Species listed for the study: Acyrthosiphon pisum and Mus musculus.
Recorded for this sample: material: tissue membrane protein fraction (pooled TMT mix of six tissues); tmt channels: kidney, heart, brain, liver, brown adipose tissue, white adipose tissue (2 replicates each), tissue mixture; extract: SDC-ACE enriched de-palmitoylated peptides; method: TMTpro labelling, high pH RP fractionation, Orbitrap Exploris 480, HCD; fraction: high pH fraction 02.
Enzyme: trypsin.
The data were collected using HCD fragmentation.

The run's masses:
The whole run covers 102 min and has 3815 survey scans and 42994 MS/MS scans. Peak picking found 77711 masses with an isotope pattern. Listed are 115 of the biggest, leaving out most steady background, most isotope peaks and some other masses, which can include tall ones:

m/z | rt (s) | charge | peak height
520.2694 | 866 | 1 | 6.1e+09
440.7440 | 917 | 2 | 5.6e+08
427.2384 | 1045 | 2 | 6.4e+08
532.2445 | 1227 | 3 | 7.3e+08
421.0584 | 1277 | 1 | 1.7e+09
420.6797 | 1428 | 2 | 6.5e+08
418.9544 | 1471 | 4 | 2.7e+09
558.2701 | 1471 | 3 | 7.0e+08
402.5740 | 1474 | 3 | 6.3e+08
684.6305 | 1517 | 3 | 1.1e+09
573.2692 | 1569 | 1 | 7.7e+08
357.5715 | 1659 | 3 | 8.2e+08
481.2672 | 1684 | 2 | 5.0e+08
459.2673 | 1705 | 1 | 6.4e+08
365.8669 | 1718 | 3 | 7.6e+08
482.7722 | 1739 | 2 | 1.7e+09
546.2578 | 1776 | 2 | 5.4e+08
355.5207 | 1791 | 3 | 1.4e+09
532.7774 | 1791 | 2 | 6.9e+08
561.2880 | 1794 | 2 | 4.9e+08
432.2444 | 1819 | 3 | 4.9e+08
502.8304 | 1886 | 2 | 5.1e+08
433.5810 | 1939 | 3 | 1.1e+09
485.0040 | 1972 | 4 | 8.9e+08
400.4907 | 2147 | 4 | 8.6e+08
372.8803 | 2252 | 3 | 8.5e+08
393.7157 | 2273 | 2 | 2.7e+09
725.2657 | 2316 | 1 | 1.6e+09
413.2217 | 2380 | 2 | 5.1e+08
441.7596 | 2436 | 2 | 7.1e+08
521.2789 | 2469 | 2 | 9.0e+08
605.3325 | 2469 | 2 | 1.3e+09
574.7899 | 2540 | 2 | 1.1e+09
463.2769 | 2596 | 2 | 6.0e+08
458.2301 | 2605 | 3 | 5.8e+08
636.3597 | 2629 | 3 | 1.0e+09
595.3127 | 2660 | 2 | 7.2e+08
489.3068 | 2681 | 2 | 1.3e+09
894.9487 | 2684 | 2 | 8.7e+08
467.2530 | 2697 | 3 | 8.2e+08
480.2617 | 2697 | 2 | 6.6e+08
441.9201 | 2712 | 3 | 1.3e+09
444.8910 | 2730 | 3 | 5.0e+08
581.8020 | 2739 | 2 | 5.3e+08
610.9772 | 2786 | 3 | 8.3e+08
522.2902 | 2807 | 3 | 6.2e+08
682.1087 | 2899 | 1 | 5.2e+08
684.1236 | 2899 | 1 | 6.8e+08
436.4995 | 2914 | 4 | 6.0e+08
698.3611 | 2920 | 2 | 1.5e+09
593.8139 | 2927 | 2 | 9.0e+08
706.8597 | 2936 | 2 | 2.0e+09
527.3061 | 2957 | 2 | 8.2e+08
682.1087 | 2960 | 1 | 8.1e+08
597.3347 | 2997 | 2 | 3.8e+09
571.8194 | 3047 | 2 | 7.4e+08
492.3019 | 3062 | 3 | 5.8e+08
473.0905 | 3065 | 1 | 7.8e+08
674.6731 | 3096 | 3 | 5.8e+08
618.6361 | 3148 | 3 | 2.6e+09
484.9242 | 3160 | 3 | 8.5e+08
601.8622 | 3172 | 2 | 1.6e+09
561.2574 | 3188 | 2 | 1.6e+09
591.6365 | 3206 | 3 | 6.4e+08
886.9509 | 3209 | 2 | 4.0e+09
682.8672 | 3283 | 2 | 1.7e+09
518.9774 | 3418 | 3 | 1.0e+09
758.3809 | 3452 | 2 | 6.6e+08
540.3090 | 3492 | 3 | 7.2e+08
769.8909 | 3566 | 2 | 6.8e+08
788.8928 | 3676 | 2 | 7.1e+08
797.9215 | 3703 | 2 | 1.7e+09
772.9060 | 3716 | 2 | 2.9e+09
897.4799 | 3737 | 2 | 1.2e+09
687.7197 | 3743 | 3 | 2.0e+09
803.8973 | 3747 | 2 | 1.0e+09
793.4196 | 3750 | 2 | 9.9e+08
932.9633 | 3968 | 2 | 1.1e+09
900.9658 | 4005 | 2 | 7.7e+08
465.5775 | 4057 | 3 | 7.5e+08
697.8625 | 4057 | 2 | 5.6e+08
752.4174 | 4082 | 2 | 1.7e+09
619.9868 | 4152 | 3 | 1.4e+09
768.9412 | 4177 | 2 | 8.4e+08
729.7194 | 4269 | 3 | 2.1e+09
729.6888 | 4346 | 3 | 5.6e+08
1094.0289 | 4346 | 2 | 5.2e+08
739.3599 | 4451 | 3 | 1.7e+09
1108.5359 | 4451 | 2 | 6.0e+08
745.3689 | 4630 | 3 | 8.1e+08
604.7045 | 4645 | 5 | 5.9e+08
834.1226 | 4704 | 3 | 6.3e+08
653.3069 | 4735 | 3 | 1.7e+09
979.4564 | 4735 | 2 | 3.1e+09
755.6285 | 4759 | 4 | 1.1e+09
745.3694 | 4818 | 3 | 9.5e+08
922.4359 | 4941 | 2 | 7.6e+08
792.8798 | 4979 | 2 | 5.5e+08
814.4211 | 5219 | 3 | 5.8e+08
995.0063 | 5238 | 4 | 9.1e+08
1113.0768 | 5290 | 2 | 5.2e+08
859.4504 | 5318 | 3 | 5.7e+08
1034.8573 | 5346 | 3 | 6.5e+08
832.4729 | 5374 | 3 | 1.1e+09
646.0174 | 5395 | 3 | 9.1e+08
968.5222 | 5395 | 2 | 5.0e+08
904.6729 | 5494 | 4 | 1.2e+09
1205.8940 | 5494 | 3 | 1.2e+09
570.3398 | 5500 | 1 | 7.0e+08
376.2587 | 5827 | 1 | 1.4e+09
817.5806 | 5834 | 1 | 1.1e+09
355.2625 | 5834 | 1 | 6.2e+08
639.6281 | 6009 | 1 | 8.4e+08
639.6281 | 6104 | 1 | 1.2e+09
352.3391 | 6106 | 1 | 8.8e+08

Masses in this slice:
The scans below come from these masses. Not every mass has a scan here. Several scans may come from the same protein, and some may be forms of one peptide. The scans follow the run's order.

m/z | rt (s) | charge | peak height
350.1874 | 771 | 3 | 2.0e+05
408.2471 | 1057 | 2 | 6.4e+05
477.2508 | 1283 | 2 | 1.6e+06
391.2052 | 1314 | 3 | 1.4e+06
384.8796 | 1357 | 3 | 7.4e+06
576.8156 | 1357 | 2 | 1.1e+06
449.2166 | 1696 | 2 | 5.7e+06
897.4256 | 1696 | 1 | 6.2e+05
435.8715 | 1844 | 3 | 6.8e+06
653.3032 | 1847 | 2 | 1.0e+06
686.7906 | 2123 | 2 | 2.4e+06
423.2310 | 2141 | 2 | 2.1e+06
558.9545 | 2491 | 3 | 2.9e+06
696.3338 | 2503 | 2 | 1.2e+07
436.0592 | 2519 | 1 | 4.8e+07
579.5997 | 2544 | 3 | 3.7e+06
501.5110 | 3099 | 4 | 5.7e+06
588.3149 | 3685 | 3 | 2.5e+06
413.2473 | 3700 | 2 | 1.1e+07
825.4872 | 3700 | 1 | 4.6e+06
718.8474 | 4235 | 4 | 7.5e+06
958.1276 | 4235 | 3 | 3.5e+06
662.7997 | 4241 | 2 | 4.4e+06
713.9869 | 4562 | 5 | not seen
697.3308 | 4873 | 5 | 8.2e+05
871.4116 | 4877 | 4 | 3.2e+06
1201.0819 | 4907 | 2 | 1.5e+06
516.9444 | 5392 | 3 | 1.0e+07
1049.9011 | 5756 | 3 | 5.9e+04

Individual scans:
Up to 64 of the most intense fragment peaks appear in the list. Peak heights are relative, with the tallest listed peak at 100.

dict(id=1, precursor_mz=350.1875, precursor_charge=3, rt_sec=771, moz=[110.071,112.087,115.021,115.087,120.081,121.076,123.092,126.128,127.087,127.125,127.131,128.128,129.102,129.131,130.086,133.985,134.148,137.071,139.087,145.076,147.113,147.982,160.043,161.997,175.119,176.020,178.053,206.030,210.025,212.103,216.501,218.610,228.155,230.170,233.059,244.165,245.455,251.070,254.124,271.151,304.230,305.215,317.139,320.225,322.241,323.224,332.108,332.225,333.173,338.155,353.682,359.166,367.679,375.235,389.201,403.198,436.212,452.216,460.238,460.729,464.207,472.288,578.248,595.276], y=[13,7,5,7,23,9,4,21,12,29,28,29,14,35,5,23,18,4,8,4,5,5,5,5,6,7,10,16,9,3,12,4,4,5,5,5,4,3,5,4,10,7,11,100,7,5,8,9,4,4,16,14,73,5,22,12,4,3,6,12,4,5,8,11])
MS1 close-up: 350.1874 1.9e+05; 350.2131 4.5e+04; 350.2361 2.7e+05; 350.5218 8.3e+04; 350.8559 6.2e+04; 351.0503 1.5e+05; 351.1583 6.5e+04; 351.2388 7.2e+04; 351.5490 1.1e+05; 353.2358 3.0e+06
What each peak is: 112.087 imm(R-NH3), 120.081 imm(F), 129.102 y1-H2O, 130.086 y1-NH3, 147.113 y1, 244.165 y2, 317.139 b2, 359.166 b5-NH3++, 367.679 b5++, 403.198 b6++, 436.212 a3, 464.207 b3, 578.248 b4
Best candidate: RC(+57.02)FNRAPK, probability 99%
Protein: Myozenin-2 (Myoz2, Q9JJW5)

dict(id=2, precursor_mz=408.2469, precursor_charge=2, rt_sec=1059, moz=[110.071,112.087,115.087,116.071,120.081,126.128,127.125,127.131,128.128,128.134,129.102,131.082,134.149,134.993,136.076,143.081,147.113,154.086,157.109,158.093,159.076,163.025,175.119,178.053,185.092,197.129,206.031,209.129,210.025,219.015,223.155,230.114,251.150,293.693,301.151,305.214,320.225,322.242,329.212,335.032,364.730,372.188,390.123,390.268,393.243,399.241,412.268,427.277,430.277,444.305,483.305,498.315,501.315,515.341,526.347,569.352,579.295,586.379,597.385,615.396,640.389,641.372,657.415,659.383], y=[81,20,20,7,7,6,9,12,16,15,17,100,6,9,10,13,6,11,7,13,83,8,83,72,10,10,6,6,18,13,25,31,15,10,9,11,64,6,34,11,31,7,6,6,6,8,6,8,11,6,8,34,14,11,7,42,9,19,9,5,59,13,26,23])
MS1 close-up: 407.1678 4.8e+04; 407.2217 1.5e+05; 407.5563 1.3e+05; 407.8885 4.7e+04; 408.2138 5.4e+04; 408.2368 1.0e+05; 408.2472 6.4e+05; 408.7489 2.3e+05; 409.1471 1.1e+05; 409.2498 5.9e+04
What each peak is: 112.087 imm(R-NH3), 115.087 int. AA-CO, 131.082 a2, 143.081 int. AA, 157.109 y1-H2O, 158.093 y1-NH3, 159.076 b2, 175.119 y1, 230.114 b3, 293.693 y5++, 301.151 b4, 329.212 y6++, 364.730 y7++, 372.188 b5, 399.241 parent-H2O++, 412.268 int. AALR, 427.277 y3-NH3, 444.305 y3, 498.315 y4-NH3, 515.341 y4, 569.352 y5-NH3, 586.379 y5, 640.389 y6-NH3, 641.372 b7, 657.415 y6
Best candidate: SAAAALRR, probability 99%
Protein: Adenylyltransferase and sulfurtransferase MOCS3 (Mocs3, A2BDX3)

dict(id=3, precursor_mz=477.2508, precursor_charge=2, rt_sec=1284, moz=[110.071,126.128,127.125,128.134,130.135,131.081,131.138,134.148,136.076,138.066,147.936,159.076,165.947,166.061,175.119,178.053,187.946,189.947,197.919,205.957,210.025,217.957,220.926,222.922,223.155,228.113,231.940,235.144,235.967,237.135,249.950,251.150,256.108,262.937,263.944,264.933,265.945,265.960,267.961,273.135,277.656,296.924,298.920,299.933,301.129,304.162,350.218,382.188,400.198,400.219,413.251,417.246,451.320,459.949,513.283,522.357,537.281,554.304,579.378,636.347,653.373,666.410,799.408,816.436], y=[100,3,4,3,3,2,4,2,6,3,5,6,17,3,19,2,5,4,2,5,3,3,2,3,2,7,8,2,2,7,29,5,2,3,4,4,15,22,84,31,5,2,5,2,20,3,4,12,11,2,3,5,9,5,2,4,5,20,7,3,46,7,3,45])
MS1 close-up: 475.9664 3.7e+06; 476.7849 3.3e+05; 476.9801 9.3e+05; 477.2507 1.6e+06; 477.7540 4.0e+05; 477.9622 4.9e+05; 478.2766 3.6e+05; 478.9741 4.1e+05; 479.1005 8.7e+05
What each peak is: 110.071 imm(H), 136.076 imm(Y), 175.119 y1, 223.155 int. HL-CO, 237.135 int. VH, 251.150 int. HL, 273.135 a2, 277.656 y4++, 301.129 b2, 304.162 y2, 350.218 int. VHL, 382.188 b3-H2O, 400.198 b3, 400.219 y3-NH3, 417.246 y3, 513.283 int. YVHL, 537.281 y4-NH3, 554.304 y4, 636.347 y5-NH3, 653.373 y5, 799.408 y6-NH3, 816.436 y6
Best candidate: HYVHLER, probability 99%
Protein: Glycogen debranching enzyme (Agl, F8VPN4)

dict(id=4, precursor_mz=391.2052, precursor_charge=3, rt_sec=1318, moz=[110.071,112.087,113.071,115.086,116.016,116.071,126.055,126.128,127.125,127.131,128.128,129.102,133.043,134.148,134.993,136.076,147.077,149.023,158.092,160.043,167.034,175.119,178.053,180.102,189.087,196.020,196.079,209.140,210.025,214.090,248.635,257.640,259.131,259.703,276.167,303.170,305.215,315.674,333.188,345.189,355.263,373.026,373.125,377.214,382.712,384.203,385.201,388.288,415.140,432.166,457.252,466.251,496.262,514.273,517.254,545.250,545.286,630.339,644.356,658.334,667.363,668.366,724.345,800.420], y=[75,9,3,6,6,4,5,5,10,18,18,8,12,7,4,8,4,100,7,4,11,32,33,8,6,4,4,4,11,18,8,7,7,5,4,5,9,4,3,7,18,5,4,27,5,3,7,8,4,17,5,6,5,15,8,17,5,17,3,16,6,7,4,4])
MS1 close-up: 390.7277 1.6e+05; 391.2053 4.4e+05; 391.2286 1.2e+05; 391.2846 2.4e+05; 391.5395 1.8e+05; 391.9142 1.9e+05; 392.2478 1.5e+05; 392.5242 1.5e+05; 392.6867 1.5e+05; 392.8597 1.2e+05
What each peak is: 110.071 imm(H), 112.087 imm(R-NH3), 133.043 a1, 158.092 y1-NH3, 175.119 y1, 248.635 y4-H2O++, 257.640 y4++, 276.167 y2, 377.214 y3, 385.201 parent-H2O+++, 415.140 b3-NH3, 432.166 b3, 496.262 y4-H2O, 514.273 y4, 517.254 a4, 545.250 b4, 630.339 a5, 658.334 b5
Best candidate: C(+57.02)DRLLHTTR, probability 99%
Protein: Nesprin-2 (Syne2, Q6ZWQ0)

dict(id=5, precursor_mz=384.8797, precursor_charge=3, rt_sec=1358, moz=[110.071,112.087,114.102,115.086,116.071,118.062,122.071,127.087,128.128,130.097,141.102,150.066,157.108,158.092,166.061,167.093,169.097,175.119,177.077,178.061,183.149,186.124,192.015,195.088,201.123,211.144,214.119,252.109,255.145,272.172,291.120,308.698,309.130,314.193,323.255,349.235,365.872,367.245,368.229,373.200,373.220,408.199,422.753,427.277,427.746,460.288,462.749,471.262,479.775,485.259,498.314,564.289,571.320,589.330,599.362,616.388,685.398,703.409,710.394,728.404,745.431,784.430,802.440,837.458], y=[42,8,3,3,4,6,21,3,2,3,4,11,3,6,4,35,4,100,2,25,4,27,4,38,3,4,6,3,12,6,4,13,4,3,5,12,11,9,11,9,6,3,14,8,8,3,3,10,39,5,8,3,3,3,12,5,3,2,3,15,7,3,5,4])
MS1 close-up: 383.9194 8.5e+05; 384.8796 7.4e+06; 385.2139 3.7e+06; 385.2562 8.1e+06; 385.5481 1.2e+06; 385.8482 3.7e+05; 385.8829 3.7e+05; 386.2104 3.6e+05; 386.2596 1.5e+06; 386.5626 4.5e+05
What each peak is: 110.071 imm(H), 112.087 imm(R-NH3), 157.108 y1-H2O, 158.092 y1-NH3, 167.093 a2, 175.119 y1, 177.077 b2-H2O, 186.124 int. NV-CO, 195.088 b2, 214.119 int. NV, 252.109 int. HN, 291.120 b3-H2O, 308.698 y5++, 309.130 b3, 314.193 y2-NH3, 365.872 y9+++, 373.220 y6++, 408.199 b4, 422.753 y7++, 427.277 y3-NH3, 471.262 y8-NH3++, 479.775 y8++, 498.314 y4-NH3, 599.362 y5-NH3, 616.388 y5, 728.404 y6-NH3, 745.431 y6
Best candidate: GHNVETALRR, probability 99%
Protein: Heat shock 70 kDa protein 12B (Hspa12b, Q9CZJ2)

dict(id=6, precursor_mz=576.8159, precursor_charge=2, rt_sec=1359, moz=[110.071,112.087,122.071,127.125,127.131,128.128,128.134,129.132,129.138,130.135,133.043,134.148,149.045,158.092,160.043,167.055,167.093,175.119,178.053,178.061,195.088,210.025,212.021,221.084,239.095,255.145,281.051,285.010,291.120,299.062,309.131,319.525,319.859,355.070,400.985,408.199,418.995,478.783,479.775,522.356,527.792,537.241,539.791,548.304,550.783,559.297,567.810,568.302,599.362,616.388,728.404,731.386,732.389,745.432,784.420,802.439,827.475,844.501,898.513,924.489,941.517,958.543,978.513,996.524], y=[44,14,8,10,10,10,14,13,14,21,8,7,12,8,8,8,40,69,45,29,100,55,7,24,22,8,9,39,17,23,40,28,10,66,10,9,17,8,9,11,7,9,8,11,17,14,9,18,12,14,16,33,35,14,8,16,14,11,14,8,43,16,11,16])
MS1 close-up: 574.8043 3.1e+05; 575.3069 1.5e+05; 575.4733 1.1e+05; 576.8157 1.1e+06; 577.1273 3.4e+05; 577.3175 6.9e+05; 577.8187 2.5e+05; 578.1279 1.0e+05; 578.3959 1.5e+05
The same neutral mass as scan 5, at another charge and at about the same time. Shared peaks include scan 5's b2, b3, b4, y1, y5, y6 and y8++.
What each peak is: 110.071 imm(H), 112.087 imm(R-NH3), 158.092 y1-NH3, 167.093 a2, 175.119 y1, 195.088 b2, 291.120 b3-H2O, 309.131 b3, 408.199 b4, 479.775 y8++, 537.241 b5, 539.791 y9-NH3++, 548.304 y9++, 567.810 parent-H2O++, 568.302 parent-NH3++, 599.362 y5-NH3, 616.388 y5, 728.404 y6-NH3, 745.432 y6, 827.475 y7-NH3, 844.501 y7, 941.517 y8-NH3, 958.543 y8, 978.513 b9
Best candidate: GHNVETALRR, probability 99%
Protein: Heat shock 70 kDa protein 12B (Hspa12b, Q9CZJ2)

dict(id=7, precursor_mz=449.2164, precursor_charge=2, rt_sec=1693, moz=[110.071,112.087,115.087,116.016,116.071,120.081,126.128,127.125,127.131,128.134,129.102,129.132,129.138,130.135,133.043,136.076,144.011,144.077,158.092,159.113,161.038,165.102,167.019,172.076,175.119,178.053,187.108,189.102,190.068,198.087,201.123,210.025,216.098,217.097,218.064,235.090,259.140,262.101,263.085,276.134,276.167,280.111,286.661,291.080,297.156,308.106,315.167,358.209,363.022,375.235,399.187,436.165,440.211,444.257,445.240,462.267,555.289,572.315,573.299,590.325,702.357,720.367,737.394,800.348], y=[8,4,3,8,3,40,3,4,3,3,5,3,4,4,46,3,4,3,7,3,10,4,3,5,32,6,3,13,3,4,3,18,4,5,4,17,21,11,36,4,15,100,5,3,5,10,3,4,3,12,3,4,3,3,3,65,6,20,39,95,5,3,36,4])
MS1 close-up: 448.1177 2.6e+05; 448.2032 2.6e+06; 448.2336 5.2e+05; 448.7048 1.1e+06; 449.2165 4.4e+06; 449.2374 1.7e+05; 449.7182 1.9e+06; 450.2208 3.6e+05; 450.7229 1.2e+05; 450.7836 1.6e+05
What each peak is: 112.087 imm(R-NH3), 120.081 imm(F), 133.043 a1, 158.092 y1-NH3, 159.113 int. SV-CO, 175.119 y1, 187.108 int. SV, 198.087 int. QS-H2O, 201.123 int. VT, 216.098 int. QS, 259.140 y2-NH3, 276.134 int. FQ, 276.167 y2, 280.111 a2, 286.661 y5-H2O++, 297.156 int. QSV-H2O, 308.106 b2, 315.167 int. QSV, 358.209 y3-NH3, 375.235 y3, 436.165 b3, 440.211 parent-H2O++, 444.257 y4-H2O, 445.240 y4-NH3, 462.267 y4, 572.315 y5-H2O, 573.299 y5-NH3, 590.325 y5, 720.367 y6-NH3, 737.394 y6
Best candidate: C(+57.02)FQSVTR, probability 99%
Protein: 4'-phosphopantetheine phosphatase (Pank4, Q80YV4)

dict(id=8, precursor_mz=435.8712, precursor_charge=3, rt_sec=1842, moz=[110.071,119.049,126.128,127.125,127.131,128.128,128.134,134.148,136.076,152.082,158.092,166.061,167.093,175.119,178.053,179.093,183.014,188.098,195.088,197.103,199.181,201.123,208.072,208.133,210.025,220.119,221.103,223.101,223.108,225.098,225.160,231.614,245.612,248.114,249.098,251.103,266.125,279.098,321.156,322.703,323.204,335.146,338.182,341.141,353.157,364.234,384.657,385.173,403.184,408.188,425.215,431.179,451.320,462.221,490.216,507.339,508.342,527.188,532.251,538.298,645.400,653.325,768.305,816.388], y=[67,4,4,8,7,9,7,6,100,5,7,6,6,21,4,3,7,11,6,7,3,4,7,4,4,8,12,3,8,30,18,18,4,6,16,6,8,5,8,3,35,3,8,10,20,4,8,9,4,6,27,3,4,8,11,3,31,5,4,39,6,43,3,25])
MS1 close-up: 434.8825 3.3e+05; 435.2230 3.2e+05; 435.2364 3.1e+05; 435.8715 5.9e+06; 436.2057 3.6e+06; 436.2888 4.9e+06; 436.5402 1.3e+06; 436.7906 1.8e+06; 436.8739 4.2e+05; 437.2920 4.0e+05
What each peak is: 110.071 imm(H), 136.076 imm(Y), 158.092 y1-NH3, 175.119 y1, 197.103 a2, 201.123 int. LS, 223.108 int. SY-CO, 225.098 b2, 245.612 b4++, 251.103 int. SY, 266.125 int. HQ, 279.098 int. YD, 321.156 y2-NH3, 335.146 b3-H2O, 338.182 y2, 353.157 b3, 384.657 b6++, 403.184 int. HQH, 408.188 y3-NH3, 425.215 y3, 462.221 a4, 490.216 b4, 532.251 y8-H2O++, 538.298 y4, 653.325 y5, 768.305 b6, 816.388 y6
Best candidate: SHQHYDLSYR, probability 99%
Protein: Myomesin-1 (Myom1, Q62234)

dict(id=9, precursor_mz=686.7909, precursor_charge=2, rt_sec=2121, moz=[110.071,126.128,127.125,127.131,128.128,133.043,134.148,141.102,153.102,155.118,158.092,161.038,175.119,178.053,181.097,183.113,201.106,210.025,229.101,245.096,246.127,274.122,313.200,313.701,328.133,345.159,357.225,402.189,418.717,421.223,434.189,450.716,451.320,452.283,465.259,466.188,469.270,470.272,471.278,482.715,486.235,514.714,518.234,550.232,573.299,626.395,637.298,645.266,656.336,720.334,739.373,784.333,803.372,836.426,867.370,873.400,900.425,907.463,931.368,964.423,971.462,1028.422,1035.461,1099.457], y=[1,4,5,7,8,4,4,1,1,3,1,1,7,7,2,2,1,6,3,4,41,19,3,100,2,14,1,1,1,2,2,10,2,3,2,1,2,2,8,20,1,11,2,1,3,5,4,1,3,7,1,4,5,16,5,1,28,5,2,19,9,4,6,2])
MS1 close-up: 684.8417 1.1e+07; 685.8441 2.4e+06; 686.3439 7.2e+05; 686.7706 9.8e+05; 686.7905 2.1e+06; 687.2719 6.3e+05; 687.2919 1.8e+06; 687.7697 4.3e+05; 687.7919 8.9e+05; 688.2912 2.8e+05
What each peak is: 133.043 a1, 158.092 y1-NH3, 175.119 y1, 246.127 a2, 274.122 b2, 345.159 b3, 357.225 y3-CH4SO, 421.223 y3, 434.189 y7-CH4SO++, 466.188 y7++, 482.715 y8-CH4SO++, 514.714 y8++, 518.234 y9-CH4SO++, 550.232 y9++, 573.299 y5-CH4SO, 637.298 y5, 867.370 y7-CH4SO, 931.368 y7, 964.423 y8-CH4SO, 1028.422 y8, 1035.461 y9-CH4SO, 1099.457 y9
Best candidate: C(+57.02)LAPM(+31.99)MSEVM(+15.99)R, probability 55% / C(+57.02)LAPMM(+31.99)SEVM(+15.99)R, probability 35%
These differ only in where the modification sits.
Protein: Trifunctional enzyme subunit alpha, mitochondrial (Hadha, Q8BMS1)

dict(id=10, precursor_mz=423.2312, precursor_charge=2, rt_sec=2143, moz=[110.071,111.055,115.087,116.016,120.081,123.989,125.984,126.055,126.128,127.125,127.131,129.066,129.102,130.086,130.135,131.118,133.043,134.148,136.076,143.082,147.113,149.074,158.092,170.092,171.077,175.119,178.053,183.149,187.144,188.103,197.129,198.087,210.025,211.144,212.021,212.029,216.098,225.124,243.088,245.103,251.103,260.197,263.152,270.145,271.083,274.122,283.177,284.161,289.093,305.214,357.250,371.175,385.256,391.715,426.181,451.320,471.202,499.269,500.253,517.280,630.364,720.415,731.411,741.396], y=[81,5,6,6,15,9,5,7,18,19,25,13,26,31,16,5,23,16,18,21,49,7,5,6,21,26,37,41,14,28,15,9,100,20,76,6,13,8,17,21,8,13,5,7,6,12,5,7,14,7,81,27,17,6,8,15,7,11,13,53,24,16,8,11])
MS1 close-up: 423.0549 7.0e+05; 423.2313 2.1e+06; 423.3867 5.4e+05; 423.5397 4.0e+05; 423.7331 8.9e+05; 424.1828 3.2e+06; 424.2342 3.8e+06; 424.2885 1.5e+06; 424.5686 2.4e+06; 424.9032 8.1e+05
What each peak is: 129.102 y1-H2O, 130.086 y1-NH3, 133.043 imm(C(cam)), 147.113 y1, 188.103 a2, 198.087 b2-H2O, 216.098 b2, 260.197 y2, 357.250 y3, 371.175 int. LC(+57.02)P, 471.202 b4-H2O, 499.269 y4-H2O, 500.253 y4-NH3, 517.280 y4, 630.364 y5, 731.411 y6
Best candidate: NTLC(+57.02)PIK, probability 99%
Protein: Organic solute transporter subunit alpha (Slc51a, Q8R000)

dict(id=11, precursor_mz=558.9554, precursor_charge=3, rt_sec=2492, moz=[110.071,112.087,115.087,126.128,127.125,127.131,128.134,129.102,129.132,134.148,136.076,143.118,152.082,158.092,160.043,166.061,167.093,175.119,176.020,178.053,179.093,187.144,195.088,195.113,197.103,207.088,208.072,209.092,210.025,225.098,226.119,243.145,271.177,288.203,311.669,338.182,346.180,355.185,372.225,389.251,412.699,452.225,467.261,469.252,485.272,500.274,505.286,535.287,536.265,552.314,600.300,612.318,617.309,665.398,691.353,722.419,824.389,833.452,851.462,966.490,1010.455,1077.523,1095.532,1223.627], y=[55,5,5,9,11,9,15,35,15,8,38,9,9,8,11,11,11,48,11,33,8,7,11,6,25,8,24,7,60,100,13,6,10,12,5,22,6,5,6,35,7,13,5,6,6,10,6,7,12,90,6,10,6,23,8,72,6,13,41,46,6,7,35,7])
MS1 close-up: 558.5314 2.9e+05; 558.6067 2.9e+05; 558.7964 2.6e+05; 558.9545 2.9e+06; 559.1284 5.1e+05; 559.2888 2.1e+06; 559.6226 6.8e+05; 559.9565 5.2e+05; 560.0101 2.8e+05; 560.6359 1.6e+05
What each peak is: 110.071 imm(H), 112.087 imm(R-NH3), 136.076 imm(Y), 158.092 y1-NH3, 175.119 y1, 197.103 a2, 207.088 b2-H2O, 225.098 b2, 243.145 int. NK, 271.177 y2-NH3, 288.203 y2, 338.182 b3, 346.180 b6-H2O++, 355.185 b6++, 372.225 y3-NH3, 389.251 y3, 412.699 b7++, 452.225 b4, 485.272 int. LNKE, 535.287 y4-NH3, 552.314 y4, 612.318 y10++, 665.398 y5, 691.353 b6-H2O, 722.419 y6, 824.389 b7, 833.452 y7-H2O, 851.462 y7, 966.490 y8, 1010.455 b9, 1077.523 y9-H2O, 1095.532 y9, 1223.627 y10
Best candidate: SHLNKEDEGLYTIR, probability 99%
Protein: Myomesin-1 (Myom1, Q62234)

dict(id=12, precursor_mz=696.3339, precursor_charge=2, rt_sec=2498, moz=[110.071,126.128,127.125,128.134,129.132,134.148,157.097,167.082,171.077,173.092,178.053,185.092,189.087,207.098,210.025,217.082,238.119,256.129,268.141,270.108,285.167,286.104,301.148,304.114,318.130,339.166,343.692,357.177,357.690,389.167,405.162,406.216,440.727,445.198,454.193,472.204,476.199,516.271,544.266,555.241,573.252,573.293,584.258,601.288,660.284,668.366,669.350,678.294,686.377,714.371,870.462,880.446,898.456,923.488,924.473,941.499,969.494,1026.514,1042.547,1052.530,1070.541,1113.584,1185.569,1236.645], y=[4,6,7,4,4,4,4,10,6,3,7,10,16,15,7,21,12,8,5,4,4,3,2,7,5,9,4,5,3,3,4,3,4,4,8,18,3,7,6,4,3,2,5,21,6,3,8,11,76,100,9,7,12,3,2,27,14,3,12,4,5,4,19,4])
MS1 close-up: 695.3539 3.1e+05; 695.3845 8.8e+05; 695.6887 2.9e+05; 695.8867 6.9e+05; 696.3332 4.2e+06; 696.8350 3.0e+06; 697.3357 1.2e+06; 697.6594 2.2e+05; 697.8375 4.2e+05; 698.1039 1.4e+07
What each peak is: 157.097 int. VG, 167.082 int. PS-H2O, 173.092 int. AT, 185.092 int. PS, 189.087 y2-H2O, 207.098 y2, 217.082 int. TD, 238.119 int. PSA-H2O, 256.129 int. PSA, 268.141 b2-NH3, 285.167 b2, 304.114 y3-H2O, 318.130 int. TDT, 357.177 int. PSAT, 357.690 b6++, 389.167 int. ATDT, 405.162 y4-H2O, 406.216 b7++, 440.727 b8-H2O++, 445.198 b3, 472.204 int. PSATD, 476.199 y5-H2O, 516.271 a4, 544.266 b4, 573.252 int. PSATDT, 573.293 a5, 584.258 b5-NH3, 601.288 b5, 660.284 y7-H2O, 678.294 y7, 686.377 a6, 714.371 b6, 870.462 a8, 880.446 b8-H2O, 898.456 b8, 941.499 a9, 969.494 b9, 1042.547 a10, 1052.530 b10-H2O, 1070.541 b10, 1185.569 b11
Best candidate: QRC(+57.02)VGLPSATDTS, probability 98%
Protein: Thioredoxin-related transmembrane protein 1 (Tmx1, Q8VBT0)

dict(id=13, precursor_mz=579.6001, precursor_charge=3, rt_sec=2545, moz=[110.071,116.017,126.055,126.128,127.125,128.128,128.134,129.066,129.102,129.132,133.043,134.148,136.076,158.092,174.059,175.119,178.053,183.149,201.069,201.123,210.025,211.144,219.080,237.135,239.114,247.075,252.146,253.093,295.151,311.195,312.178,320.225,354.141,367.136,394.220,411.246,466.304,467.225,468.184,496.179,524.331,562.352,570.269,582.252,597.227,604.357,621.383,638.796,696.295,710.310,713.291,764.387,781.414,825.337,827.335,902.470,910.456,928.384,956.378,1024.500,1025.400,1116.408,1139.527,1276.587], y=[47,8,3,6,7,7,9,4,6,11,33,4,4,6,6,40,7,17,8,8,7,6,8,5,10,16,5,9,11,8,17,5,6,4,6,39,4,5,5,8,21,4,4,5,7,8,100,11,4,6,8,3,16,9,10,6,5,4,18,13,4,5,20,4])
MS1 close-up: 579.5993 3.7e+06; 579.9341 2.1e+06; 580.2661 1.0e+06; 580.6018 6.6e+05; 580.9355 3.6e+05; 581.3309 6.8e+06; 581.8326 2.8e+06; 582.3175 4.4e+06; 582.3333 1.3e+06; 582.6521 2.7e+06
What each peak is: 110.071 imm(H), 133.043 imm(C(cam)), 158.092 y1-NH3, 175.119 y1, 183.149 int. PI-CO, 211.144 int. PI, 219.080 a2, 237.135 int. VH, 239.114 int. TH, 247.075 b2, 253.093 int. HD, 295.151 y2-NH3, 311.195 y5++, 312.178 y2, 354.141 int. THD, 367.136 int. HDN, 394.220 y3-NH3, 411.246 y3, 467.225 int. DITH, 468.184 int. THDN, 496.179 int. HDNE, 524.331 y4, 570.269 y9++, 604.357 y5-NH3, 621.383 y5, 638.796 y10++, 713.291 b6, 764.387 y6-NH3, 781.414 y6, 827.335 b7, 910.456 y7, 928.384 a8, 956.378 b8, 1024.500 y8, 1116.408 b9, 1139.527 y9, 1276.587 y10
Best candidate: MDITHDNEC(+57.02)PIVHR, probability 99%
Protein: Glycogen debranching enzyme (Agl, F8VPN4)

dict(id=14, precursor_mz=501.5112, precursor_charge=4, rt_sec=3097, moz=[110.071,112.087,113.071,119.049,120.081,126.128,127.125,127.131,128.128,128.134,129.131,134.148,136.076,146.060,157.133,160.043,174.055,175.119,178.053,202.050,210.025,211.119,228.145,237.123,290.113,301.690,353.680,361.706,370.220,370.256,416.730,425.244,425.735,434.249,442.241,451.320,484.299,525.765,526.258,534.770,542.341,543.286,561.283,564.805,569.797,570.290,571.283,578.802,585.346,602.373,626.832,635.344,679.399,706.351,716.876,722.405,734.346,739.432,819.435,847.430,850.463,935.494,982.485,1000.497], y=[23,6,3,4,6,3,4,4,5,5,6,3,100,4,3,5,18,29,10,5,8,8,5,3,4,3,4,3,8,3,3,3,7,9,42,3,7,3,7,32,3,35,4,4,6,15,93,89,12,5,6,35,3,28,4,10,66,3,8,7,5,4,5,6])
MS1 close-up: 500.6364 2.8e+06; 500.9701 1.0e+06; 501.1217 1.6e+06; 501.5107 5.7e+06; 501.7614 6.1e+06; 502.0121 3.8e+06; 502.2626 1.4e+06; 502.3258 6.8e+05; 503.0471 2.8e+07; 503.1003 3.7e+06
What each peak is: 110.071 imm(H), 112.087 imm(R-NH3), 136.076 imm(Y), 175.119 y1, 211.119 b2-NH3, 228.145 b2, 290.113 int. AW(+31.99), 301.690 y5++, 361.706 y6-NH3++, 370.220 y6++, 425.244 y7-H2O++, 425.735 y7-NH3++, 434.249 y7++, 442.241 b4, 484.299 y4-NH3, 534.770 y8-NH3++, 543.286 y8++, 569.797 y9-H2O++, 570.290 y9-NH3++, 571.283 b5, 578.802 y9++, 585.346 y5-NH3, 602.373 y5, 626.832 y10-NH3++, 635.344 y10++, 706.351 a6, 716.876 y11++, 722.405 y6-NH3, 734.346 b6, 739.432 y6, 819.435 a7, 847.430 b7, 850.463 y7-NH3
Best candidate: ARVDEYLAW(+31.99)QHTGLRR, probability 90%
Protein: Glutathione S-transferase theta-1 (Gstt1, Q64471)

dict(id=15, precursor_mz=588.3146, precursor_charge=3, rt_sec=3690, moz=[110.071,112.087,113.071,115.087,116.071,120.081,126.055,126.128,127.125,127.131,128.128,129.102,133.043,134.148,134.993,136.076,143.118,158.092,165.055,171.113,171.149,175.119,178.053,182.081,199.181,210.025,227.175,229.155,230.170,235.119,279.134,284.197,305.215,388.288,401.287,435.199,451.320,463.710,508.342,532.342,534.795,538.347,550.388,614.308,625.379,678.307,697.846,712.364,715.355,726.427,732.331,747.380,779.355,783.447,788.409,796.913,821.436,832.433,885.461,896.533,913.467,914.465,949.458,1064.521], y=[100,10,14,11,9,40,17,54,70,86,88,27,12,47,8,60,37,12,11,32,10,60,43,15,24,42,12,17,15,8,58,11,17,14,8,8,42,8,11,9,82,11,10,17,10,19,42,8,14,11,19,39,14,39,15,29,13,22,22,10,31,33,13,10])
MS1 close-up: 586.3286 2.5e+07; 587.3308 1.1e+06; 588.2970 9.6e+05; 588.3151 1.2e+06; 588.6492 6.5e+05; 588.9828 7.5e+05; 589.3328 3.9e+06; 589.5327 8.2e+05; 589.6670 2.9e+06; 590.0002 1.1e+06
What each peak is: 112.087 imm(R-NH3), 120.081 imm(F), 143.118 a2, 158.092 y1-NH3, 171.113 b2, 175.119 y1, 697.846 y12++, 747.380 y13++, 788.409 y7, 796.913 y14++, 832.433 y15++, 1064.521 y9
Best candidate: VAVVSSRFEGMSPLQR, probability 90%
Protein: BolA-like protein 1 (Bola1, Q9D8S9)

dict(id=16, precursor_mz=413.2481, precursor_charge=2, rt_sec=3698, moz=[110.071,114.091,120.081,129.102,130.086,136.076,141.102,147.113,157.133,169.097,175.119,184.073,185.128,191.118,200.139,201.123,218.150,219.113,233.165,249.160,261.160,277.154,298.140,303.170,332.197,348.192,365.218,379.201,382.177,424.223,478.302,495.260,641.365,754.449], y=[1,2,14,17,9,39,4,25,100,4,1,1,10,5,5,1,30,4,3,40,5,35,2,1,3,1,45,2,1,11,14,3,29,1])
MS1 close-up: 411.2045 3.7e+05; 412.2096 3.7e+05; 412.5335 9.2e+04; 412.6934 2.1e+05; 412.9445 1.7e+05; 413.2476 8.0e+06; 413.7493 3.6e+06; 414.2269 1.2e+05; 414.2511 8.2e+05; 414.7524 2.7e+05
What each peak is: 120.081 imm(F), 129.102 y1-H2O, 130.086 y1-NH3, 136.076 imm(Y), 147.113 y1, 157.133 a2, 185.128 b2, 191.118 int. FA-CO, 200.139 y2-H2O, 201.123 y2-NH3, 218.150 y2, 219.113 int. FA, 233.165 int. IF-CO, 249.160 int. IY-CO, 261.160 int. IF, 277.154 int. IY, 332.197 int. IFA, 348.192 b3, 365.218 y3, 424.223 int. YIF, 478.302 y4, 495.260 int. YIFA, 641.365 y5, 754.449 y6
Best candidate: AIYIFAK, probability 99%
Protein: Glutathione S-transferase theta-1 (Gstt1, Q64471)

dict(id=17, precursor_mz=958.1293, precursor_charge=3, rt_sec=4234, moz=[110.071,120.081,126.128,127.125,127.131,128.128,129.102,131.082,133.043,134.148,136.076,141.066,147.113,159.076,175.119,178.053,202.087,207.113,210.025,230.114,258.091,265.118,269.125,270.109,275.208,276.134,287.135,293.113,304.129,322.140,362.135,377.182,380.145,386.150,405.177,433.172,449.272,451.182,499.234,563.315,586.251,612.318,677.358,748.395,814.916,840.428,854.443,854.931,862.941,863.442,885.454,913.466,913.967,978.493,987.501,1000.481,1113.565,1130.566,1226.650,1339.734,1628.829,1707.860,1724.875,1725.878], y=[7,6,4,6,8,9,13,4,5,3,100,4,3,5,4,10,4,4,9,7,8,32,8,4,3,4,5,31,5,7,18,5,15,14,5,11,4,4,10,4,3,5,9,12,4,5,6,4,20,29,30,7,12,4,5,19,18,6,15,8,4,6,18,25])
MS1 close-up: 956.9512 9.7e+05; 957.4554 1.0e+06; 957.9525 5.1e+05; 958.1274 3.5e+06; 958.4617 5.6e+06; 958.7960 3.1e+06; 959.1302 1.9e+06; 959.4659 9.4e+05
What each peak is: 110.071 imm(H), 120.081 imm(F), 129.102 y1-H2O, 131.082 int. SA-CO, 133.043 imm(C(cam)), 136.076 imm(Y), 141.066 int. SA-H2O, 147.113 y1, 159.076 int. SA, 230.114 int. TQ, 258.091 int. PC(+57.02), 265.118 a2, 269.125 int. GTQ-H2O, 275.208 y2, 276.134 int. QF, 287.135 int. GTQ, 293.113 b2, 304.129 int. SAY-H2O, 322.140 int. SAY, 362.135 b3-H2O, 377.182 int. TQF, 380.145 b3, 386.150 int. PC(+57.02)Q, 433.172 b4-H2O, 449.272 y4, 451.182 b4, 499.234 int. PC(+57.02)QL, 563.315 y5, 612.318 int. PC(+57.02)QLL, 677.358 y6, 748.395 y7, 862.941 y15++, 863.442 y15++ M+1, 885.454 y8, 913.466 y16++, 913.967 y16++ M+1, 978.493 y17-NH3++, 1000.481 y9, 1113.565 y10, 1226.650 y11, 1339.734 y12, 1707.860 y15-NH3, 1724.875 y15, 1725.878 y15 M+1
Best candidate: YESAYGTQFTPC(+57.02)QLLLDHANNSSKK, probability 99%
Protein: Trifunctional enzyme subunit alpha, mitochondrial (Hadha, Q8BMS1)

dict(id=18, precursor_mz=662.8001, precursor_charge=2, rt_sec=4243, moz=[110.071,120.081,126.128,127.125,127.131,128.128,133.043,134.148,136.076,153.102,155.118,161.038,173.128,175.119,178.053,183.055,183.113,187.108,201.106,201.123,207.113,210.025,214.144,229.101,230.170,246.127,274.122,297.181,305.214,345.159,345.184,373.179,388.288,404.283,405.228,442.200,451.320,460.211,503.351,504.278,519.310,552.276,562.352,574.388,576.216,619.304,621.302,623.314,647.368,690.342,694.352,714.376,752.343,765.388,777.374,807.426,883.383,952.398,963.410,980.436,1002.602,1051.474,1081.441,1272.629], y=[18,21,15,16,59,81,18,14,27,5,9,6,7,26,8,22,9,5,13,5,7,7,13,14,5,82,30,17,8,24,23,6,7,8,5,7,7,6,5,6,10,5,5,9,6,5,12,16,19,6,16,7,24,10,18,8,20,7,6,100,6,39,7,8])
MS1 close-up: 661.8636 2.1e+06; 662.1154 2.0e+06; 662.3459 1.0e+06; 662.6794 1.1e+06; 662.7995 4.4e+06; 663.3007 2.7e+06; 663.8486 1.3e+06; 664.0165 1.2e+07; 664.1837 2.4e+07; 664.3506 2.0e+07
What each peak is: 133.043 a1, 175.119 y1, 246.127 a2, 274.122 b2, 345.159 b3, 405.228 y3, 442.200 y7++, 576.216 int. PMMSE, 621.302 y5, 752.343 y6, 883.383 y7, 963.410 y8-NH3, 980.436 y8, 1051.474 y9
Best candidate: C(+57.02)LAPMMSEVMR, probability 99%
Protein: Trifunctional enzyme subunit alpha, mitochondrial (Hadha, Q8BMS1)

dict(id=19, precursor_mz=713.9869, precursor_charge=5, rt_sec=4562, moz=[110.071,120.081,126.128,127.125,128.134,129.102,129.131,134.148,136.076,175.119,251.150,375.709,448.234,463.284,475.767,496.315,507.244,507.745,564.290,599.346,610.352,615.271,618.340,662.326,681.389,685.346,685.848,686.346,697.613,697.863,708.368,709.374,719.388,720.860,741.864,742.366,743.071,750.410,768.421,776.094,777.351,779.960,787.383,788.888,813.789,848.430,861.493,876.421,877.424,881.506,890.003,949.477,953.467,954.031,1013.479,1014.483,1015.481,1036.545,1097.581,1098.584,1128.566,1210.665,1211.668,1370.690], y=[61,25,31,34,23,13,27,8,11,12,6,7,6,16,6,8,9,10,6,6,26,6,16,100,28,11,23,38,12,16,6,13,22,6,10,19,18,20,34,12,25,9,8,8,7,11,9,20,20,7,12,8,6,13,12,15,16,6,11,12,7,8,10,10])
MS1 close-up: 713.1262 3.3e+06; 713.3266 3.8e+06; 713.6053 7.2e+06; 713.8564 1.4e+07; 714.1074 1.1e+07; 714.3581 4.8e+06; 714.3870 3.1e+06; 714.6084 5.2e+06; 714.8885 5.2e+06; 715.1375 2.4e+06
What each peak is: 110.071 imm(H), 136.076 imm(Y), 175.119 y1, 448.234 y3, 618.340 b17+++, 662.326 y5, 1097.581 b20++
Best candidate: ISVTDYKRLLDSGAPHVLLDVRPQVEVDIC(+57.02)R via the M+2 peak, probability 25%
Protein: Adenylyltransferase and sulfurtransferase MOCS3 (Mocs3, A2BDX3), if the peptide is right

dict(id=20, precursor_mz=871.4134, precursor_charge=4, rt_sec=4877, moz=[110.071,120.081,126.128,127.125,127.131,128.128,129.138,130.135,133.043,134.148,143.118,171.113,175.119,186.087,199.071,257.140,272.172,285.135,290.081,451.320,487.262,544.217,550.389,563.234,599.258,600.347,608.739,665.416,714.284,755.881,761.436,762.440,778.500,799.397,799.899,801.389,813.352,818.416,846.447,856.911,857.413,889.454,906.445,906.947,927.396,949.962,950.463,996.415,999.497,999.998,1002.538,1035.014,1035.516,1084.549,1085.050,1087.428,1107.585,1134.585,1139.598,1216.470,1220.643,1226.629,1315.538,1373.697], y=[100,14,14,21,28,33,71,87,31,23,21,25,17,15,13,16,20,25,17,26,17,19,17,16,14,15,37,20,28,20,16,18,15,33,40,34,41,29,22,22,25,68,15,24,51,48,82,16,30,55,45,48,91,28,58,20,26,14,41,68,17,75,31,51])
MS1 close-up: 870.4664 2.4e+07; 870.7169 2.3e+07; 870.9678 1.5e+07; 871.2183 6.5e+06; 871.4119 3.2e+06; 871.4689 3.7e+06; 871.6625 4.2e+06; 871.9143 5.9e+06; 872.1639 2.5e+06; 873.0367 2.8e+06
What each peak is: 110.071 imm(H), 120.081 imm(F), 133.043 imm(C(cam)), 143.118 int. VA-CO, 171.113 int. VA, 175.119 y1, 186.087 b2, 257.140 int. FH-CO, 272.172 y2, 285.135 int. FH, 290.081 int. C(+57.02)E, 487.262 y4, 544.217 b9++, 599.258 b5, 600.347 y5, 608.739 b10++, 714.284 b6, 755.881 y12++, 799.397 y13++, 799.899 y13++ M+1, 801.389 y6-NH3, 813.352 b7, 818.416 y6, 856.911 y14++, 857.413 y14++ M+1, 889.454 y7, 906.445 y15++, 906.947 y15++ M+1, 927.396 b8, 949.962 y16++, 950.463 y16++ M+1, 999.497 y17++, 999.998 y17++ M+1, 1002.538 y8, 1035.014 y18++, 1035.516 y18++ M+1, 1084.549 y19++, 1085.050 y19++ M+1, 1087.428 b9, 1139.598 y9, 1216.470 b10, 1226.629 y10, 1315.538 b11, 1373.697 y11
Best candidate: ANEFHDVNC(+57.02)EVVAVSVDSHFSHLAW(+31.99)INTPR, probability 90%
Protein: Thioredoxin-dependent peroxide reductase, mitochondrial (Prdx3, P20108)

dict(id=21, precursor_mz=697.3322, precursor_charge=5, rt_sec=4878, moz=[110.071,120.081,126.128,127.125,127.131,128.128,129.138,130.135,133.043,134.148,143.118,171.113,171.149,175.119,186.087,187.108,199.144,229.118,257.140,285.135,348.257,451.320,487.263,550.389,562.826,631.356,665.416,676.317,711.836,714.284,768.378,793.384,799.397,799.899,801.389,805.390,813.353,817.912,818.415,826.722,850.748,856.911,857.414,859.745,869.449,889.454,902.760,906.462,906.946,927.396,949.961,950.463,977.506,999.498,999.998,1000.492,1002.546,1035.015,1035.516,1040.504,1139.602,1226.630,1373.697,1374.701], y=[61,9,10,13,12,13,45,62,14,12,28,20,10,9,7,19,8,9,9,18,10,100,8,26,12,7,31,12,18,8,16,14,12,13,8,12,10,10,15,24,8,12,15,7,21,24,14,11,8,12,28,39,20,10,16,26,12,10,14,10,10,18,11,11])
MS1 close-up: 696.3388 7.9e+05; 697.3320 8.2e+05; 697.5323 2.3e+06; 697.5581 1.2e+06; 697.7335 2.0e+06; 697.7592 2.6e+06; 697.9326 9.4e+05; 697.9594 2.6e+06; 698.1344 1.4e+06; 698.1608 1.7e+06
Same neutral mass as scan 20, at another charge and at about the same time. Recurring here: scan 20's y9, y10, y11, y13++, y14++, y16++, y17++ and y18++.
What each peak is: 110.071 imm(H), 120.081 imm(F), 133.043 imm(C(cam)), 175.119 y1, 186.087 b2, 487.263 y4, 714.284 b6, 799.397 y13++, 799.899 y13++ M+1, 801.389 y6-NH3, 813.353 b7, 818.415 y6, 856.911 y14++, 857.414 y14++ M+1, 889.454 y7, 927.396 b8, 949.961 y16++, 950.463 y16++ M+1, 999.498 y17++, 999.998 y17++ M+1, 1000.492 y17++ M+2, 1002.546 y8, 1035.015 y18++, 1035.516 y18++ M+1, 1139.602 y9, 1226.630 y10, 1373.697 y11, 1374.701 y11 M+1
Best candidate: ANEFHDVNC(+57.02)EVVAVSVDSHFSHLAW(+31.99)INTPR, probability 85%
Protein: Thioredoxin-dependent peroxide reductase, mitochondrial (Prdx3, P20108)

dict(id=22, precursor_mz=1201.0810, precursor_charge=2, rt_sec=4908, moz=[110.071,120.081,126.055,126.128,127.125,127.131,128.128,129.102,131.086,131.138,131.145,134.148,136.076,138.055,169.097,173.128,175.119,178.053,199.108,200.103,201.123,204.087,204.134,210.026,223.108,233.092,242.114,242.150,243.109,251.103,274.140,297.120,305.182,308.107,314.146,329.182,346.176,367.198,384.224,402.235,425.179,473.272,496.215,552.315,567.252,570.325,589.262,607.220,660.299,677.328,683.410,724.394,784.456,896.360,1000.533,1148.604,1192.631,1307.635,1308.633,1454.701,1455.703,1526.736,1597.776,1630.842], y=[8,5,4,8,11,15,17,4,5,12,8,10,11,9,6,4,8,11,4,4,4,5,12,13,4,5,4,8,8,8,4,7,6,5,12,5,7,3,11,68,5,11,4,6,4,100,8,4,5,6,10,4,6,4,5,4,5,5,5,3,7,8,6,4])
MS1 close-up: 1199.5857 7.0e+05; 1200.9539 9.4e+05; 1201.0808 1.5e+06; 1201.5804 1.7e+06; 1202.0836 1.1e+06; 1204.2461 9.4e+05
What each peak is: 120.081 imm(F), 129.102 y1-H2O, 136.076 imm(Y), 169.097 int. PA, 173.128 int. SI-CO, 199.108 int. PT, 200.103 int. AQ, 201.123 int. SI, 204.134 y2, 223.108 a2, 233.092 b2-H2O, 242.150 int. IQ, 243.109 int. QN, 251.103 b2, 305.182 y3, 308.107 int. FC(+57.02), 314.146 int. QNA, 329.182 int. SIQ, 346.176 b3-H2O, 367.198 int. PAPT, 384.224 y4-H2O, 402.235 y4, 473.272 y5, 552.315 y6-H2O, 570.325 y6, 589.262 b5-NH3, 660.299 b6-NH3, 677.328 b6, 683.410 y7, 784.456 y8, 1000.533 y10, 1307.635 y12, 1308.633 y12 M+1, 1454.701 y13
Best candidate: YSIQNAQAAFC(+57.02)FSETIPAPTGK, probability 99%
Protein: Somatotropin (Gh1, P06880)

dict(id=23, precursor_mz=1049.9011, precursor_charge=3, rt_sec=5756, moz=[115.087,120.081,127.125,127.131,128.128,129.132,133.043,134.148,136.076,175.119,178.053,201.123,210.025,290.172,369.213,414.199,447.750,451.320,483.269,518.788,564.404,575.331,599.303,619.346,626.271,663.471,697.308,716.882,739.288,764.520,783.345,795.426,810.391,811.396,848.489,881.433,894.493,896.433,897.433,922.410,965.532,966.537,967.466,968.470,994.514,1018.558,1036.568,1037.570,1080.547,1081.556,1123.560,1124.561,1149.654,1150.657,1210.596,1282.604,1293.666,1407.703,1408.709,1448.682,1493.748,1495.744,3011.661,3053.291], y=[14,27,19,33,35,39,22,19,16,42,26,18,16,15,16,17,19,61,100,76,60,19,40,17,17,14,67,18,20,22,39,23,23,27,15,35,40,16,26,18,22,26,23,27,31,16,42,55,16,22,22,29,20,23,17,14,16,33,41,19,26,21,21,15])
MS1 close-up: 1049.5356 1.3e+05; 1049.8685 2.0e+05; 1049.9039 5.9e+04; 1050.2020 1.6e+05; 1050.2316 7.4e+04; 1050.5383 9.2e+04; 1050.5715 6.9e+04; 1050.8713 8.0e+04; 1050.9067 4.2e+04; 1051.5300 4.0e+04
What each peak is: 133.043 imm(C(cam)), 136.076 imm(Y), 175.119 y1, 626.271 y4, 697.308 y5, 810.391 y6, 811.396 y6 M+1, 881.433 y7, 994.514 y8, 1123.560 y9, 1124.561 y22-H2O++, 1293.666 y11, 1407.703 y13, 1408.709 y13 M+1
Best candidate: LEKSPKPVVAAISGSC(+57.02)LGGGLELAIAC(+57.02)QYR via the M+3 peak, probability 90%
Protein: Trifunctional enzyme subunit alpha, mitochondrial (Hadha, Q8BMS1)

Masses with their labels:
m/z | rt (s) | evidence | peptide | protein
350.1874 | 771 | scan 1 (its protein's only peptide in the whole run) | RC(+57.02)FNRAPK | Myoz2 (rests on one peptide)
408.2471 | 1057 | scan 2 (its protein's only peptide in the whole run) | SAAAALRR | Mocs3 (rests on one peptide)
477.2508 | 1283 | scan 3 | HYVHLER | Agl
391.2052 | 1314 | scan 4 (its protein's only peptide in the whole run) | C(+57.02)DRLLHTTR | Syne2 (rests on one peptide)
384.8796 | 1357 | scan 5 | GHNVETALRR | Hspa12b
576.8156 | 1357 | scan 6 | GHNVETALRR | Hspa12b
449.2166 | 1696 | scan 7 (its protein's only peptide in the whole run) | C(+57.02)FQSVTR | Pank4 (rests on one peptide)
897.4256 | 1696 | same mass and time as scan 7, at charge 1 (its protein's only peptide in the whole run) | C(+57.02)FQSVTR | Pank4 (rests on one peptide)
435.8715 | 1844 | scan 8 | SHQHYDLSYR | Myom1
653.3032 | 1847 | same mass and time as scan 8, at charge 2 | SHQHYDLSYR | Myom1
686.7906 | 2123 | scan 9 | C(+57.02)LAPM(+31.99)MSEVM(+15.99)R (site uncertain) | Hadha
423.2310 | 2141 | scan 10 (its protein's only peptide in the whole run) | NTLC(+57.02)PIK | Slc51a (rests on one peptide)
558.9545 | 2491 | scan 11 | SHLNKEDEGLYTIR | Myom1
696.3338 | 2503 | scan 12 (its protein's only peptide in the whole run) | QRC(+57.02)VGLPSATDTS | Tmx1 (rests on one peptide)
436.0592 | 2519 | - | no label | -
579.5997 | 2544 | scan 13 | MDITHDNEC(+57.02)PIVHR | Agl
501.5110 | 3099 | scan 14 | ARVDEYLAW(+31.99)QHTGLRR | Gstt1
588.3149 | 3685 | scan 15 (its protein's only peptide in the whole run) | VAVVSSRFEGMSPLQR | Bola1 (rests on one peptide)
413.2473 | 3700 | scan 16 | AIYIFAK | Gstt1
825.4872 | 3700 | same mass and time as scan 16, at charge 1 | AIYIFAK | Gstt1
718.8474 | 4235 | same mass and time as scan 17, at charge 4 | YESAYGTQFTPC(+57.02)QLLLDHANNSSKK | Hadha
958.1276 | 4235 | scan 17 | YESAYGTQFTPC(+57.02)QLLLDHANNSSKK | Hadha
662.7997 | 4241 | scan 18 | C(+57.02)LAPMMSEVMR | Hadha
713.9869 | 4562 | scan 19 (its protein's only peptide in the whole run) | ISVTDYKRLLDSGAPHVLLDVRPQVEVDIC(+57.02)R via the M+2 peak (only a guess) | Mocs3, if the peptide is right (rests on one peptide)
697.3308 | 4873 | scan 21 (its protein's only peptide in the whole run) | ANEFHDVNC(+57.02)EVVAVSVDSHFSHLAW(+31.99)INTPR | Prdx3 (rests on one peptide)
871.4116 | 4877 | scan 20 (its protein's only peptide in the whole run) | ANEFHDVNC(+57.02)EVVAVSVDSHFSHLAW(+31.99)INTPR | Prdx3 (rests on one peptide)
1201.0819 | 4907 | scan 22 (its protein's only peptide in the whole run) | YSIQNAQAAFC(+57.02)FSETIPAPTGK | Gh1 (rests on one peptide)
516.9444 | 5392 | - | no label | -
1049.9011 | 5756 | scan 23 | LEKSPKPVVAAISGSC(+57.02)LGGGLELAIAC(+57.02)QYR via the M+3 peak | Hadha

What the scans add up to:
- Scans 3 and 13: 2 peptides of Glycogen debranching enzyme (Agl, F8VPN4). These scans cover residues 622-635 and 1488-1494 of its 1532 residues.
- Scans 8 and 11: 2 peptides of Myomesin-1 (Myom1, Q62234). These scans cover residues 9-18 and 450-463 of its 1667 residues.
- Scans 9, 17, 18 and 23: 3 peptides of Trifunctional enzyme subunit alpha, mitochondrial (Hadha, Q8BMS1). These scans cover residues 130-159, 550-560 and 736-760 of its 763 residues.
- Scans 14 and 16: 2 peptides of Glutathione S-transferase theta-1 (Gstt1, Q64471). These scans cover residues 16-22 and 93-108 of its 240 residues.